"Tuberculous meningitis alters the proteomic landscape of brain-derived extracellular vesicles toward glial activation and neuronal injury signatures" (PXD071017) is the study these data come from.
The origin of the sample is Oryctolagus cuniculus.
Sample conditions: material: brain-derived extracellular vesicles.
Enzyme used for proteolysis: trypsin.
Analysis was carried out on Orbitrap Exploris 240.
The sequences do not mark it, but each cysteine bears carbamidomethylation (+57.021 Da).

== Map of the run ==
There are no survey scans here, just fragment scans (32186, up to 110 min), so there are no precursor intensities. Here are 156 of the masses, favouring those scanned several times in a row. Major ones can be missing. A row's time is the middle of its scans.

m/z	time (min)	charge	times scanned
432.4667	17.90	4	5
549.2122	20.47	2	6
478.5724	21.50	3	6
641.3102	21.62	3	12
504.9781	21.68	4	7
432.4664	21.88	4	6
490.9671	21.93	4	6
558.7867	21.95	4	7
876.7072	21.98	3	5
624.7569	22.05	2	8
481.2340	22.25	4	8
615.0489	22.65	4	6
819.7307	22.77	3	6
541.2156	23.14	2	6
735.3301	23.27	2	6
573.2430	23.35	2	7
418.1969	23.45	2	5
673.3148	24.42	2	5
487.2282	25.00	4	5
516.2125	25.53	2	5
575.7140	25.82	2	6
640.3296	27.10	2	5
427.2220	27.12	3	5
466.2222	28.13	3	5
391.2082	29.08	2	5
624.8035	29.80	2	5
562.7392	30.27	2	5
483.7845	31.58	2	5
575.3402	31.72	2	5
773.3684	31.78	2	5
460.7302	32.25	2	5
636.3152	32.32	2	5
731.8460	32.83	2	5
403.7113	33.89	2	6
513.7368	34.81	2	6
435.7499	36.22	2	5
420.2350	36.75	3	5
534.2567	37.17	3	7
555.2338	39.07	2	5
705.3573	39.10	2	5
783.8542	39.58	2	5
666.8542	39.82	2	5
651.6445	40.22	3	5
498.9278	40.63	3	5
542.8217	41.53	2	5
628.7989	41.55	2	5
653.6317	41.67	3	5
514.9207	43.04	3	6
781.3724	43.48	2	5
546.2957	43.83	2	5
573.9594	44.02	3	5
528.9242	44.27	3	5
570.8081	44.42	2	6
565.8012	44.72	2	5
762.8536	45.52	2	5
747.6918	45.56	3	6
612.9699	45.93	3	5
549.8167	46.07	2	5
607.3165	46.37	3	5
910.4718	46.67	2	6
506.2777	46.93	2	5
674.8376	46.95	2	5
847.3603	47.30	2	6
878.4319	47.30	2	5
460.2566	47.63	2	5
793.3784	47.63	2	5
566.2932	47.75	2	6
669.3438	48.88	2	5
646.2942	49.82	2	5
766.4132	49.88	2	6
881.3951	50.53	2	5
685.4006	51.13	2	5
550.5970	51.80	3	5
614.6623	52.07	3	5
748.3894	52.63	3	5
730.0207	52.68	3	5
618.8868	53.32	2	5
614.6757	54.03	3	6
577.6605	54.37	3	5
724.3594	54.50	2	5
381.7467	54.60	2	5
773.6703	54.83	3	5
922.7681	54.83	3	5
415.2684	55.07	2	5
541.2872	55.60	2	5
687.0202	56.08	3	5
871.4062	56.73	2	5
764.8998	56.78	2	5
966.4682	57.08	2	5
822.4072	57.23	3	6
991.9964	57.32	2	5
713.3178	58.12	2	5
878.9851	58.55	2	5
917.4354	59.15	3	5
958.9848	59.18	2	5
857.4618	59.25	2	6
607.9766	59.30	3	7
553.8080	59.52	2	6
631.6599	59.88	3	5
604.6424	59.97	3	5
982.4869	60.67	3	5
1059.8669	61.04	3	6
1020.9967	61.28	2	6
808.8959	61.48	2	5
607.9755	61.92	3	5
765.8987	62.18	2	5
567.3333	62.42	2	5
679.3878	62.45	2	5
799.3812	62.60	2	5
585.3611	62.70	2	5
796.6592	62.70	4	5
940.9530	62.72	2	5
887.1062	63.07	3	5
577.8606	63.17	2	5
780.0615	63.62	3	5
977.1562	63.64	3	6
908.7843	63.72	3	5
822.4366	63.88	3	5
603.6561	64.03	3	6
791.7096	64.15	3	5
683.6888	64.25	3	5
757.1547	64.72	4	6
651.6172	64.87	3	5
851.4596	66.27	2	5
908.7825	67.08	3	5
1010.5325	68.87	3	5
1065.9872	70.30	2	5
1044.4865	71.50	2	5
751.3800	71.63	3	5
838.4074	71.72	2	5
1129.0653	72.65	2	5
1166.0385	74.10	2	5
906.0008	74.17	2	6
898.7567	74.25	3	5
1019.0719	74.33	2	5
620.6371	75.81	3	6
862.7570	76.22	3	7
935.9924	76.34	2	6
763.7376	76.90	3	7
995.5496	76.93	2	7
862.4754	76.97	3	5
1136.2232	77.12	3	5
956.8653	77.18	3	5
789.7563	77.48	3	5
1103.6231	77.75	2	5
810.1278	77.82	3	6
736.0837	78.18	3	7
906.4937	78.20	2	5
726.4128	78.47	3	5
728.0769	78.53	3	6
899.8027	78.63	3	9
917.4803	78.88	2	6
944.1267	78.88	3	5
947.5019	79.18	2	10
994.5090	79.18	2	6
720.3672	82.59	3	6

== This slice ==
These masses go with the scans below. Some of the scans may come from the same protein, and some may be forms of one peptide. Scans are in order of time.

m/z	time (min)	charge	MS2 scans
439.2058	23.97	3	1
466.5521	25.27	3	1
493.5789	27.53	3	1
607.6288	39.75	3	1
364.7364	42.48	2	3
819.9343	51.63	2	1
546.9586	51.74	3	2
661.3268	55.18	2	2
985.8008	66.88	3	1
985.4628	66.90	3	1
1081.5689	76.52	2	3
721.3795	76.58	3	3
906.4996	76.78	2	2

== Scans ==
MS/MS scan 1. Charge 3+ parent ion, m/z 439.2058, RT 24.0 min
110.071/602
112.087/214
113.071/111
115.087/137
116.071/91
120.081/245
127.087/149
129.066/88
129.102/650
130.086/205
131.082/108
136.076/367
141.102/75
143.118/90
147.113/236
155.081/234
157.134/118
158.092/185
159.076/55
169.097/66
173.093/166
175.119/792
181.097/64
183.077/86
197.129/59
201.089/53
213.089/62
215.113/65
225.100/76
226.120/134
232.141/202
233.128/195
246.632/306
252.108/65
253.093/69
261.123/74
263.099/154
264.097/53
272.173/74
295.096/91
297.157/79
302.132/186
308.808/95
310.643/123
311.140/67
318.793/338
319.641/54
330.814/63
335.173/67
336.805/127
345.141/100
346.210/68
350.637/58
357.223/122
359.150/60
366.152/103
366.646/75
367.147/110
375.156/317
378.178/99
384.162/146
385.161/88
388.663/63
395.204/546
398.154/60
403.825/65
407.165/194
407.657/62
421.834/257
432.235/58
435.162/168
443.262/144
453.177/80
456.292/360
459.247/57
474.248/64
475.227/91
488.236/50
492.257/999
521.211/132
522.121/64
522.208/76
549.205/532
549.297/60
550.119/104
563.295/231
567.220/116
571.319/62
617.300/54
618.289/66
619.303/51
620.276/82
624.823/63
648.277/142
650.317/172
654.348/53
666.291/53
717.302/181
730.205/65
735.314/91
Possible peptides:
* EAN[Deamidated]HNVSAPYGR (prob. 90%)
* EANHN[Deamidated]VSAPYGR (prob. 5%)
Ions assigned, taking the likeliest candidate:
| m/z | ion |
|---|---|
| 110.071 | imm. H |
| 112.087 | imm. R-17 |
| 131.082 | internal SA-28 |
| 136.076 | imm. Y |
| 141.102 | internal AP-28 |
| 158.092 | y1-17 |
| 159.076 | internal SA |
| 169.097 | internal AP |
| 173.093 | a2 |
| 175.119 | y1 |
| 183.077 | b2-18 |
| 201.089 | b2 |
| 215.113 | y2-17 |
| 225.100 | internal N[Deamidated]H-28 |
| 232.141 | y2 |
| 233.128 | internal PY-28 |
| 246.632 | y4^2 |
| 252.108 | internal HN |
| 253.093 | internal N[Deamidated]H |
| 261.123 | internal PY |
| 378.178 | y3-17 |
| 395.204 | y3 |
| 435.162 | b4-18 |
| 453.177 | b4 |
| 474.248 | y4-18 |
| 475.227 | y4-17 |
| 492.257 | y4 |
| 549.205 | b5-18 |
| 563.295 | y5 |
| 567.220 | b5 |
| 648.277 | b6-18 |
| 650.317 | y6 |
| 666.291 | b6 |
| 735.314 | b7-18 |

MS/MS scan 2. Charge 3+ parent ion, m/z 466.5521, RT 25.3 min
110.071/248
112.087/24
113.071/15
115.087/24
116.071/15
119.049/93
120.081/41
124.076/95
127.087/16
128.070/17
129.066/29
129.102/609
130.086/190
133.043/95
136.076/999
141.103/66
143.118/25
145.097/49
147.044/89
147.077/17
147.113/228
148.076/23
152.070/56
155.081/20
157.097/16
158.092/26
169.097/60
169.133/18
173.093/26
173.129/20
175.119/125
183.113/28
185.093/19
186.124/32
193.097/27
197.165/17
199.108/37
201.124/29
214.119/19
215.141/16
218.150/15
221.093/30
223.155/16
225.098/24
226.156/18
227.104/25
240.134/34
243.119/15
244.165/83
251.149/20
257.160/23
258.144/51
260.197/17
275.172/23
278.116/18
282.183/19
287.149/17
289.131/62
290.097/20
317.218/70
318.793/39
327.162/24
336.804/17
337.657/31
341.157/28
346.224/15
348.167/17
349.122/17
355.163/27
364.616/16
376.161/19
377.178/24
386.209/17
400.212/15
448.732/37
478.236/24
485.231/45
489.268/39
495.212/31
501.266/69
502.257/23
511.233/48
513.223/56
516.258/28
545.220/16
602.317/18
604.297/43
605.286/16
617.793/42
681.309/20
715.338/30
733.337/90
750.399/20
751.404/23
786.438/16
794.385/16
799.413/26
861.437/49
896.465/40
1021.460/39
Possible peptides:
* YGGVCKEDGDGLK (prob. 99%)
Ions assigned:
| m/z | ion |
|---|---|
| 129.102 | y1-18 |
| 130.086 | y1-17 |
| 133.043 | imm. C(cam) |
| 136.076 | imm. Y |
| 147.113 | y1 |
| 193.097 | a2 |
| 214.119 | internal GGV |
| 221.093 | b2 |
| 260.197 | y2 |
| 278.116 | b3 |
| 317.218 | y3 |
| 377.178 | b4 |
| 489.268 | y5 |
| 511.233 | y9^2 |
| 604.297 | y6 |
| 617.793 | y12^2 |
| 715.338 | y7-18 |
| 733.337 | y7 |
| 861.437 | y8 |
| 1021.460 | y9 |

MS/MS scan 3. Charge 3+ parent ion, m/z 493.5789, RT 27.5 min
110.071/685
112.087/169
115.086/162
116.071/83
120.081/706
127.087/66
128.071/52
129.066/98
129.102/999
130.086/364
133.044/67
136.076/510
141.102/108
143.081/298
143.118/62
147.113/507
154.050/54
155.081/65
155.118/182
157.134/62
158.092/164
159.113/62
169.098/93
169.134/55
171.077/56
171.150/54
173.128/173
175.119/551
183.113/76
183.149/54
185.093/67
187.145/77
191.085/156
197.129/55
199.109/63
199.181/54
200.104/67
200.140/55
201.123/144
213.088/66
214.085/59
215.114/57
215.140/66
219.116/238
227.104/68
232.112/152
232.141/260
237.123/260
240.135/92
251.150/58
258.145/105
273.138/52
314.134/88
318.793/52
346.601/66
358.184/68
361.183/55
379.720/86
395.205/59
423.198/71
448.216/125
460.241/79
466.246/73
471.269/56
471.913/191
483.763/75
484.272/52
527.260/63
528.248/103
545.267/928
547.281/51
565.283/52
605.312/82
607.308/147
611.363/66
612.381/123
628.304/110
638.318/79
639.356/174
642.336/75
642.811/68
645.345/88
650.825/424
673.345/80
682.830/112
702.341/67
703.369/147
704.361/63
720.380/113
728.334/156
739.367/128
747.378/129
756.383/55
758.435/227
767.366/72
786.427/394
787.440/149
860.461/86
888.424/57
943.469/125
Possible peptides:
* LSNRPAFM[Oxidation]PSEGR at M+1 (prob. 90%)
Ions assigned:
| m/z | ion |
|---|---|
| 112.087 | imm. R-17 |
| 120.081 | imm. F |
| 158.092 | y1-17 |
| 173.128 | a2 |
| 175.119 | y1 |
| 183.113 | b2-18 |
| 201.123 | b2 |
| 215.114 | y2-17 |
| 232.141 | y2 |
| 273.138 | y5^2 |
| 314.134 | internal PSE |
| 358.184 | internal SNR |
| 361.183 | y3 |
| 448.216 | y4 |
| 471.269 | b4 |
| 471.913 | prec-64^3 |
| 527.260 | y5-18 |
| 528.248 | y5-17 |
| 545.267 | y5 |
| 611.363 | a6 |
| 628.304 | y6-64 |
| 639.356 | b6 |
| 650.825 | y12-64^2 |
| 682.830 | y12^2 |
| 739.367 | prec^2 |
| 758.435 | a7 |
| 786.427 | b7 |
| 943.469 | y9-64 |

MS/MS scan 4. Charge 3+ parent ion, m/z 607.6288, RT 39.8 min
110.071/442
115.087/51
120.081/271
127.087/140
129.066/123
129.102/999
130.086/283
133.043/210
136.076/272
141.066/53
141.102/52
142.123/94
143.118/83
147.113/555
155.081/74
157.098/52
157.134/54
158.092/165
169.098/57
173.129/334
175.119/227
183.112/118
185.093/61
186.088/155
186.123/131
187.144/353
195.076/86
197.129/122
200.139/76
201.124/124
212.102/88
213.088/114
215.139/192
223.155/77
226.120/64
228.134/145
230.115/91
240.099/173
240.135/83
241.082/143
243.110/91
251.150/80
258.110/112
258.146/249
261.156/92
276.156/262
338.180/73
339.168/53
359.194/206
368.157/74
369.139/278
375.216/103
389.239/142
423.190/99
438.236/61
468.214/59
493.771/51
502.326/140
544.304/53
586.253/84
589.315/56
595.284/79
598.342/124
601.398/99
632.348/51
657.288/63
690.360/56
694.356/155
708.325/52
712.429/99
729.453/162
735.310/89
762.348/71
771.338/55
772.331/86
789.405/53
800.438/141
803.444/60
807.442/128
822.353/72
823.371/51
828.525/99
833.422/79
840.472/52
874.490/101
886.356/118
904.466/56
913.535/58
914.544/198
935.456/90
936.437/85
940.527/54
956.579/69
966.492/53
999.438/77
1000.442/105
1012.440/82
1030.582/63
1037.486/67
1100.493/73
Possible peptides:
* KLDSTGCVCPAGLSPMK (prob. 90%)
Ions assigned:
| m/z | ion |
|---|---|
| 129.102 | y1-18 |
| 130.086 | y1-17 |
| 133.043 | imm. C(cam) |
| 147.113 | y1 |
| 632.348 | y6 |
| 762.348 | b7 |
| 800.438 | y8 |
| 1100.493 | b10-18 |
Another precursor seems to contribute: QEQVQVLIEK, 2+, precursor 607.34. Ions: b2 258.110, y2 276.156, y3 389.239, y4 502.326, y6 729.453, y7 828.525, y8 956.579

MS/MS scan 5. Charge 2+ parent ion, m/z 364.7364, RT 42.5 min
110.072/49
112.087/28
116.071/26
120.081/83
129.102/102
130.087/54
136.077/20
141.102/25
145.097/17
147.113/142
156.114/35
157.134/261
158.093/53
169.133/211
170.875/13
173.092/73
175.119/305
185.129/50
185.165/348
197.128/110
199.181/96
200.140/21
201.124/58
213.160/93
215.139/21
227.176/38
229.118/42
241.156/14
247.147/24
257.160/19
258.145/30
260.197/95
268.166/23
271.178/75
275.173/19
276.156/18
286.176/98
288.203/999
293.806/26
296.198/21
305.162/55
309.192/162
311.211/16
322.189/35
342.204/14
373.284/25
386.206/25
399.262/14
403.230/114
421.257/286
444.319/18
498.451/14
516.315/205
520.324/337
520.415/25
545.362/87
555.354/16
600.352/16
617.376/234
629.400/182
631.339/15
Possible peptides: no peptide assigned

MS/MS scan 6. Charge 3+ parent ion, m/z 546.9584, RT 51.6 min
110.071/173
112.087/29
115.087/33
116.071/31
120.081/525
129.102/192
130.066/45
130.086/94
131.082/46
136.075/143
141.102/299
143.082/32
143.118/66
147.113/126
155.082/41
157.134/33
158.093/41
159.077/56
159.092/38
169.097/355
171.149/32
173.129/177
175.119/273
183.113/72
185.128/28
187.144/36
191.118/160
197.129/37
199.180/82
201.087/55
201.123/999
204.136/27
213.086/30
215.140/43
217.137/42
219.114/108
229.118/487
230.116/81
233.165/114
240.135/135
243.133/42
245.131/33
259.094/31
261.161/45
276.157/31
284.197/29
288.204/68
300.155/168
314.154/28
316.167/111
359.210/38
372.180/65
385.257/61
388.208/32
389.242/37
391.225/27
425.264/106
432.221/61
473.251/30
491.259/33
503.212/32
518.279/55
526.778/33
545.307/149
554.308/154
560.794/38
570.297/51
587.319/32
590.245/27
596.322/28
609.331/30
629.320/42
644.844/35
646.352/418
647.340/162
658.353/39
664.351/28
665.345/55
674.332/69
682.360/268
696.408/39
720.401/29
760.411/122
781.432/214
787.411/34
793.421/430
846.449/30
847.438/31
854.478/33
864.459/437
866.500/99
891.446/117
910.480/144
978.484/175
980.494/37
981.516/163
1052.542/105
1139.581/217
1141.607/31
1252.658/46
Possible peptides:
* APAFLSAAEVQEHLR (prob. 99%)
Ions assigned:
| m/z | ion |
|---|---|
| 110.071 | imm. H |
| 112.087 | imm. R-17 |
| 120.081 | imm. F |
| 141.102 | a2 |
| 158.093 | y1-17 |
| 169.097 | b2 |
| 175.119 | y1 |
| 230.116 | internal SAA |
| 240.135 | b3 |
| 288.204 | y2 |
| 300.155 | internal AEV |
| 316.167 | internal PAF |
| 391.225 | y6^2 |
| 425.264 | y3 |
| 491.259 | y8^2 |
| 526.778 | y9^2 |
| 554.308 | y4 |
| 570.297 | y10^2 |
| 587.319 | b6 |
| 658.353 | b7 |
| 664.351 | y5-18 |
| 665.345 | y5-17 |
| 682.360 | y5 |
| 781.432 | y6 |
| 910.480 | y7 |
| 981.516 | y8 |
| 1052.542 | y9 |
| 1139.581 | y10 |
| 1252.658 | y11 |
Another precursor seems to contribute: ISMIEELEK, 2+, precursor 546.29. Ions: y1 147.113, b2 201.123, y2 276.157, y3 389.242, y4 518.279, y6 760.411, y7 891.446, y8 978.484

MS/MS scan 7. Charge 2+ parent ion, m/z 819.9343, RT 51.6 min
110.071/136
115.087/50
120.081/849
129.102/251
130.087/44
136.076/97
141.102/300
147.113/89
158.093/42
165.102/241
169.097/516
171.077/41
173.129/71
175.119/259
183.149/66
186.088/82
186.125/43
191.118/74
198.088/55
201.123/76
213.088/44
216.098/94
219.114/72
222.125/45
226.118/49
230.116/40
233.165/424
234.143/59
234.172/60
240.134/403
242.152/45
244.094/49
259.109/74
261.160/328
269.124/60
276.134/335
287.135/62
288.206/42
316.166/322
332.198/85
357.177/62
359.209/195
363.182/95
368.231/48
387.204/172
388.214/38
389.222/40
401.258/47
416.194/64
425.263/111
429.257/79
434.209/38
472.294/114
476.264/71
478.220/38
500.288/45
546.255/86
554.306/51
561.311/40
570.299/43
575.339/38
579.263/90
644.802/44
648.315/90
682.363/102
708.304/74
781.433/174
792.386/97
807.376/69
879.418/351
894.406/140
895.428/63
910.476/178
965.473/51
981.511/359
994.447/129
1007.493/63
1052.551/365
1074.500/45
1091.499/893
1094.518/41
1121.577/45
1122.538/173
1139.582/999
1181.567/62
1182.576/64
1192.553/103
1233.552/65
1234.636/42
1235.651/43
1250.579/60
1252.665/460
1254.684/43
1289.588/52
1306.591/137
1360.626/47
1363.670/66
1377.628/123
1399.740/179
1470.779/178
Same neutral mass as scan 6, at another charge and at about the same time. The peaks in common include that scan's y5, y6, y7, y8, y9, y10, y10^2 and y11.
Possible peptides:
* APAFLSAAEVQEHLR (prob. 99%)
Ions assigned:
| m/z | ion |
|---|---|
| 110.071 | imm. H |
| 120.081 | imm. F |
| 141.102 | a2 |
| 158.093 | y1-17 |
| 169.097 | b2 |
| 173.129 | internal LS-28 |
| 175.119 | y1 |
| 191.118 | internal AF-28 |
| 201.123 | internal LS |
| 219.114 | internal AF |
| 222.125 | b3-18 |
| 230.116 | internal SAA |
| 240.134 | b3 |
| 288.206 | y2 |
| 316.166 | internal PAF |
| 357.177 | internal EVQ |
| 359.209 | a4 |
| 387.204 | b4 |
| 425.263 | y3 |
| 472.294 | a5 |
| 500.288 | b5 |
| 554.306 | y4 |
| 570.299 | y10^2 |
| 682.363 | y5 |
| 781.433 | y6 |
| 910.476 | y7 |
| 981.511 | y8 |
| 1052.551 | y9 |
| 1121.577 | y10-18 |
| 1139.582 | y10 |
| 1235.651 | y11-17 |
| 1252.665 | y11 |
| 1399.740 | y12 |
| 1470.779 | y13 |
Another precursor seems to contribute: IFANTPDSGCVLGMR, 2+, precursor 819.39. Ions: b2 261.160, b3 332.198, y3 363.182, y4 476.264, y7 792.386, y8 879.418, y9 994.447, y10 1091.499, y11 1192.553, y12 1306.591, y13 1377.628

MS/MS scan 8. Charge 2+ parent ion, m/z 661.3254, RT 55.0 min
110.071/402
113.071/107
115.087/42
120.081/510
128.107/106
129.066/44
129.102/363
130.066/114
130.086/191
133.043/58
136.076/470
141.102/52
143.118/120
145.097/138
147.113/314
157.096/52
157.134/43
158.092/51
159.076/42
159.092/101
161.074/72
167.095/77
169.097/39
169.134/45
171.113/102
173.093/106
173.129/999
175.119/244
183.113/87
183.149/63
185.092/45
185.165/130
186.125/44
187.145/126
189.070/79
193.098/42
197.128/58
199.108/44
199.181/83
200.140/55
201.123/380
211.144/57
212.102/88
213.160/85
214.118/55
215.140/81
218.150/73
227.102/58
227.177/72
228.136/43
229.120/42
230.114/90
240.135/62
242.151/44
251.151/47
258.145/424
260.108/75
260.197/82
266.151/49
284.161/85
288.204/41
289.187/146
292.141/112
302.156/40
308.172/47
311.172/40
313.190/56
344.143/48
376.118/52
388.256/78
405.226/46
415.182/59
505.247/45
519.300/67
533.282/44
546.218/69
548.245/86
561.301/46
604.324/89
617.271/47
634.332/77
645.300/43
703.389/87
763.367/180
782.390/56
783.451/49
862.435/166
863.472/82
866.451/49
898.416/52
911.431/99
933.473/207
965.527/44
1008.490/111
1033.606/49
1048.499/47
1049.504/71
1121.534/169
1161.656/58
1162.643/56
Possible peptides:
* SLGMAVEDMVAAK (prob. 99%)
Ions assigned:
| m/z | ion |
|---|---|
| 129.102 | y1-18 |
| 130.086 | y1-17 |
| 147.113 | y1 |
| 173.129 | a2 |
| 183.113 | b2-18 |
| 200.140 | y2-18 |
| 201.123 | b2 |
| 218.150 | y2 |
| 240.135 | b3-18 |
| 242.151 | internal VAA |
| 258.145 | b3 |
| 260.108 | internal GMA |
| 289.187 | y3 |
| 302.156 | internal LGM |
| 376.118 | internal EDM |
| 388.256 | y4 |
| 415.182 | internal AVED |
| 519.300 | y5 |
| 763.367 | y7 |
| 862.435 | y8 |
| 933.473 | y9 |
| 1121.534 | y11 |

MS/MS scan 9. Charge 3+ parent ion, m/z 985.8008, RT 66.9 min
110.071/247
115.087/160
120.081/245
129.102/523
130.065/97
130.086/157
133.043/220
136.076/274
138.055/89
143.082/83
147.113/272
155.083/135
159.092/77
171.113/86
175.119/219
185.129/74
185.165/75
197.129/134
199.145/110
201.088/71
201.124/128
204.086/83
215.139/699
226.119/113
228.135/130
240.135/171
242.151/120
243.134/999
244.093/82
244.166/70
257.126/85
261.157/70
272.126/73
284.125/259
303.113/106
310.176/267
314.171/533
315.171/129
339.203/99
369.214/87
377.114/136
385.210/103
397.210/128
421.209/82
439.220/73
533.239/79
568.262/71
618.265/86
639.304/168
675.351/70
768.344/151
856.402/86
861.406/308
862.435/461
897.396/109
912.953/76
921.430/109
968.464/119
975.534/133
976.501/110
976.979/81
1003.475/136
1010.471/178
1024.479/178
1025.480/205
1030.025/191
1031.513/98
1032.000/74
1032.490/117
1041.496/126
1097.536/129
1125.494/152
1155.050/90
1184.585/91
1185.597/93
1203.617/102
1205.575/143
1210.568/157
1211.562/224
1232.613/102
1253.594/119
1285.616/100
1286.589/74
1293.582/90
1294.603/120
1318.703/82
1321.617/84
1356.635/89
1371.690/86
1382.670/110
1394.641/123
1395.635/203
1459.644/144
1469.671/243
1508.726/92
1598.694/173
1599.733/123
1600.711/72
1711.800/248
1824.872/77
Possible peptides:
* LEAACTDLQQILESEKDLEEAEEYK at M+1 (prob. 99%)
Ions assigned:
| m/z | ion |
|---|---|
| 115.087 | internal AA-28 |
| 129.102 | y1-18 |
| 130.086 | y1-17 |
| 133.043 | imm. C(cam) |
| 136.076 | imm. Y |
| 143.082 | internal AA |
| 147.113 | y1 |
| 201.088 | internal EA |
| 215.139 | a2 |
| 242.151 | internal LQ |
| 243.134 | b2 |
| 257.126 | internal QQ |
| 272.126 | internal EAA |
| 303.113 | internal AAC |
| 310.176 | y2 |
| 314.171 | b3 |
| 377.114 | internal CTD |
| 385.210 | b4 |
| 421.209 | y3-18 |
| 439.220 | y3 |
| 568.262 | y4 |
| 639.304 | y5 |
| 768.344 | y6 |
| 856.402 | y14^2 |
| 897.396 | y7 |
| 912.953 | y15^2 |
| 968.464 | y16-17^2 |
| 976.979 | y16^2 |
| 1010.471 | y8 |
| 1032.000 | y17-18^2 |
| 1032.490 | y17-17^2 |
| 1097.536 | y18^2 |
| 1125.494 | y9 |
| 1155.050 | y19^2 |
| 1205.575 | y20^2 |
| 1253.594 | y10 |
| 1285.616 | y21^2 |
| 1356.635 | y23^2 |
| 1395.635 | b24-18^2 |
| 1469.671 | y12 |
| 1598.694 | y13 |
| 1711.800 | y14 |
| 1824.872 | y15 |

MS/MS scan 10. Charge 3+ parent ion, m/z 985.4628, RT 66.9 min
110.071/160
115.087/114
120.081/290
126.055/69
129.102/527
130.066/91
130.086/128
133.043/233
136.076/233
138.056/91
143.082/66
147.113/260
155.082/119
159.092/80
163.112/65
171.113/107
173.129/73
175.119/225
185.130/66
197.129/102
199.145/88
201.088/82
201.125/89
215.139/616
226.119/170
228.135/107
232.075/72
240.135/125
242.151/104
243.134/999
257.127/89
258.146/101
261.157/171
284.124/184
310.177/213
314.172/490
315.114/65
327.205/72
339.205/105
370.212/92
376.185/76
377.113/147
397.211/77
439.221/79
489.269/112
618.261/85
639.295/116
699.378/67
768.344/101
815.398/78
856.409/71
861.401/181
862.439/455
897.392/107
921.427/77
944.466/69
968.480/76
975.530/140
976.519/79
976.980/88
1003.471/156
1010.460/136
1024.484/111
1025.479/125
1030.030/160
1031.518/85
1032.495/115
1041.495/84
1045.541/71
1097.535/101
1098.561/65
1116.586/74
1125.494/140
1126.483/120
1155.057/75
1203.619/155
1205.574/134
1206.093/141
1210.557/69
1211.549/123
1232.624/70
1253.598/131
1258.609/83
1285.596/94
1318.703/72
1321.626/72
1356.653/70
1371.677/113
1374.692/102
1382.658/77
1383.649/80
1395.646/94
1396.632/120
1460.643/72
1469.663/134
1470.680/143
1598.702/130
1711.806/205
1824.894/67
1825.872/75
Possible peptides:
* LEAACTDLQQILESEKDLEEAEEYK (prob. 99%)
Ions assigned:
| m/z | ion |
|---|---|
| 129.102 | y1-18 |
| 130.086 | y1-17 |
| 133.043 | imm. C(cam) |
| 136.076 | imm. Y |
| 147.113 | y1 |
| 215.139 | a2 |
| 243.134 | b2 |
| 310.177 | y2 |
| 314.172 | b3 |
| 370.212 | internal LQQ |
| 377.113 | internal CTD |
| 439.221 | y3 |
| 639.295 | y5 |
| 768.344 | y6 |
| 856.409 | y14^2 |
| 897.392 | y7 |
| 976.980 | y16^2 |
| 1010.460 | y8 |
| 1032.495 | y17-17^2 |
| 1097.535 | y18^2 |
| 1125.494 | y9 |
| 1155.057 | y19^2 |
| 1205.574 | y20^2 |
| 1253.598 | y10 |
| 1258.609 | b22^2 |
| 1285.596 | y21^2 |
| 1356.653 | y23^2 |
| 1382.658 | y11 |
| 1395.646 | b24-18^2 |
| 1469.663 | y12 |
| 1598.702 | y13 |
| 1711.806 | y14 |
| 1824.894 | y15 |

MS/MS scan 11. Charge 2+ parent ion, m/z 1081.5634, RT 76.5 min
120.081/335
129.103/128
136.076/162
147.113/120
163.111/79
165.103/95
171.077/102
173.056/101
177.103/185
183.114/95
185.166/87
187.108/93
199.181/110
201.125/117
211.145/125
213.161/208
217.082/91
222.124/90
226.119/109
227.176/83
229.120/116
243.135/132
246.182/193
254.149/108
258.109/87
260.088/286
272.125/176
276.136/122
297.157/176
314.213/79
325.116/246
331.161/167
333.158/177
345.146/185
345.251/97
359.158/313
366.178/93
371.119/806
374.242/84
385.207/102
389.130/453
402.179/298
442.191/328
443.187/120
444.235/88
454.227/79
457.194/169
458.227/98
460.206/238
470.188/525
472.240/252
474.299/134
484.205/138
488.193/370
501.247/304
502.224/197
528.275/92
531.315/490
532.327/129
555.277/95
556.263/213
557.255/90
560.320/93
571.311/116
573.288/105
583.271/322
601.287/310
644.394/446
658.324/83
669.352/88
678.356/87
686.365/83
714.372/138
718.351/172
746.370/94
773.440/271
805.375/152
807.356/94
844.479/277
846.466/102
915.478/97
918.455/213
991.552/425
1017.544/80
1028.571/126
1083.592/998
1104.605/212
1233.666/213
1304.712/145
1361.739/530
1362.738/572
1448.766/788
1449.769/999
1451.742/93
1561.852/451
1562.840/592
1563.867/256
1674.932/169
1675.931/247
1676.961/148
Possible peptides:
* ESGDVLLSGAEIFAELGEVVK (prob. 99%)
Ions assigned:
| m/z | ion |
|---|---|
| 120.081 | imm. F |
| 129.103 | y1-18 |
| 147.113 | y1 |
| 217.082 | b2 |
| 246.182 | y2 |
| 258.109 | internal GAE |
| 260.088 | internal SGD |
| 272.125 | internal GDV |
| 345.251 | y3 |
| 359.158 | internal SGDV |
| 371.119 | b4-18 |
| 385.207 | internal GDVL |
| 389.130 | b4 |
| 460.206 | a5 |
| 470.188 | b5-18 |
| 474.299 | y4 |
| 488.193 | b5 |
| 531.315 | y5 |
| 573.288 | a6 |
| 583.271 | b6-18 |
| 601.287 | b6 |
| 644.394 | y6 |
| 714.372 | b7 |
| 773.440 | y7 |
| 844.479 | y8 |
| 991.552 | y9 |
| 1233.666 | y11 |
| 1304.712 | y12 |
| 1361.739 | y13 |
| 1362.738 | y13+i |
| 1448.766 | y14 |
| 1449.769 | y14+i |
| 1561.852 | y15 |
| 1674.932 | y16 |
| 1675.931 | y16+i |

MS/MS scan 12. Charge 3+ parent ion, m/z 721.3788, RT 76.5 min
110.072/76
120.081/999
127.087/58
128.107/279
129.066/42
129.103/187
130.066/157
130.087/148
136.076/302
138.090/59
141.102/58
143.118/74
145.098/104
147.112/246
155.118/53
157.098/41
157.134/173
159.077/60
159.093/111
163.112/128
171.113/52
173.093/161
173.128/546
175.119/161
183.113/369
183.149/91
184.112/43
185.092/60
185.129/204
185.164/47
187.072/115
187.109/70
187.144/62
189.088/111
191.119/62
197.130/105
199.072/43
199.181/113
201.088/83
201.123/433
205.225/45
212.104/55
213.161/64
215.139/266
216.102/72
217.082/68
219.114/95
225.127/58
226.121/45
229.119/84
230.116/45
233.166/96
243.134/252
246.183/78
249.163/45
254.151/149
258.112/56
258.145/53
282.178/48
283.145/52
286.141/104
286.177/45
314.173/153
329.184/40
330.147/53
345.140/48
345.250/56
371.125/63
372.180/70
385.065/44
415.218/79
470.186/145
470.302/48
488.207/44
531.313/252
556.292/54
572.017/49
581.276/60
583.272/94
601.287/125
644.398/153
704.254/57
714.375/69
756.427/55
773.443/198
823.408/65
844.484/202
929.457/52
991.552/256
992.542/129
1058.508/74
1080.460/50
Same neutral mass as scan 11, at another charge and at about the same time. Shared peaks include that scan's y1, y2, y3, y5, y6, y7, y8 and y9.
Possible peptides:
* ESGDVLLSGAEIFAELGEVVK (prob. 99%)
Ions assigned:
| m/z | ion |
|---|---|
| 120.081 | imm. F |
| 129.103 | y1-18 |
| 130.087 | y1-17 |
| 147.112 | y1 |
| 173.128 | y3^2 |
| 189.088 | a2 |
| 199.072 | b2-18 |
| 217.082 | b2 |
| 246.183 | y2 |
| 258.112 | internal GAE |
| 258.145 | internal LSG |
| 286.141 | internal GEV |
| 314.173 | internal AEI |
| 329.184 | internal LSGA |
| 345.140 | internal SGAE |
| 345.250 | y3 |
| 371.125 | b4-18 |
| 470.186 | b5-18 |
| 488.207 | b5 |
| 531.313 | y5 |
| 583.272 | b6-18 |
| 601.287 | b6 |
| 644.398 | y6 |
| 714.375 | b7 |
| 756.427 | y7-17 |
| 773.443 | y7 |
| 844.484 | y8 |
| 929.457 | b10 |
| 991.552 | y9 |
| 1058.508 | b11 |

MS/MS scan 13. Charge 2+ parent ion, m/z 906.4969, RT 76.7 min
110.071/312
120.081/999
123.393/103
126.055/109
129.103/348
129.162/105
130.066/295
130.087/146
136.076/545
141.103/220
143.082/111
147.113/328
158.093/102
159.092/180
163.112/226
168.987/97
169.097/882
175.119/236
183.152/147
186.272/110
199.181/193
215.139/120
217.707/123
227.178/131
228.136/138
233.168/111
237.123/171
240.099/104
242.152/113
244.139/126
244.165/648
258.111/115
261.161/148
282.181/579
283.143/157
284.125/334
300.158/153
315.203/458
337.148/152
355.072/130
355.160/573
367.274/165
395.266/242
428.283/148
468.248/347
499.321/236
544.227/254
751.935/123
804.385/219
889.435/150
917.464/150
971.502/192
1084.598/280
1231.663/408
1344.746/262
Possible peptides: unknown

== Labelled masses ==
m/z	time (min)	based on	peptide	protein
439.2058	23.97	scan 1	EAN[Deamidated]HNVSAPYGR (site uncertain)	CYFIP2
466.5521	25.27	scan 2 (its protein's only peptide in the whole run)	YGGVCKEDGDGLK	MTAP (rests on one peptide)
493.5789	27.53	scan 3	LSNRPAFM[Oxidation]PSEGR at M+1	ACTN1
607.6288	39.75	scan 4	KLDSTGCVCPAGLSPMK	ASTN1
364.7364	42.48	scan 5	unknown	-
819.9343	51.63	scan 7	APAFLSAAEVQEHLR	CRYM
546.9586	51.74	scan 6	APAFLSAAEVQEHLR	CRYM
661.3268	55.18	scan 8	SLGMAVEDMVAAK	CRYM
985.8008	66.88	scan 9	LEAACTDLQQILESEKDLEEAEEYK at M+1	TBCA
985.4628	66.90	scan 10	LEAACTDLQQILESEKDLEEAEEYK	TBCA
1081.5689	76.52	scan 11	ESGDVLLSGAEIFAELGEVVK	CRYM
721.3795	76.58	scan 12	ESGDVLLSGAEIFAELGEVVK	CRYM
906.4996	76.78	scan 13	unknown	-

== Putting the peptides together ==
- Scans 6, 7, 8, 11 and 12: 3 peptides of Ketimine reductase mu-crystallin (CRYM, G1TCR0). These scans cover residues 4-18, 257-277 and 292-304 of its 314 residues.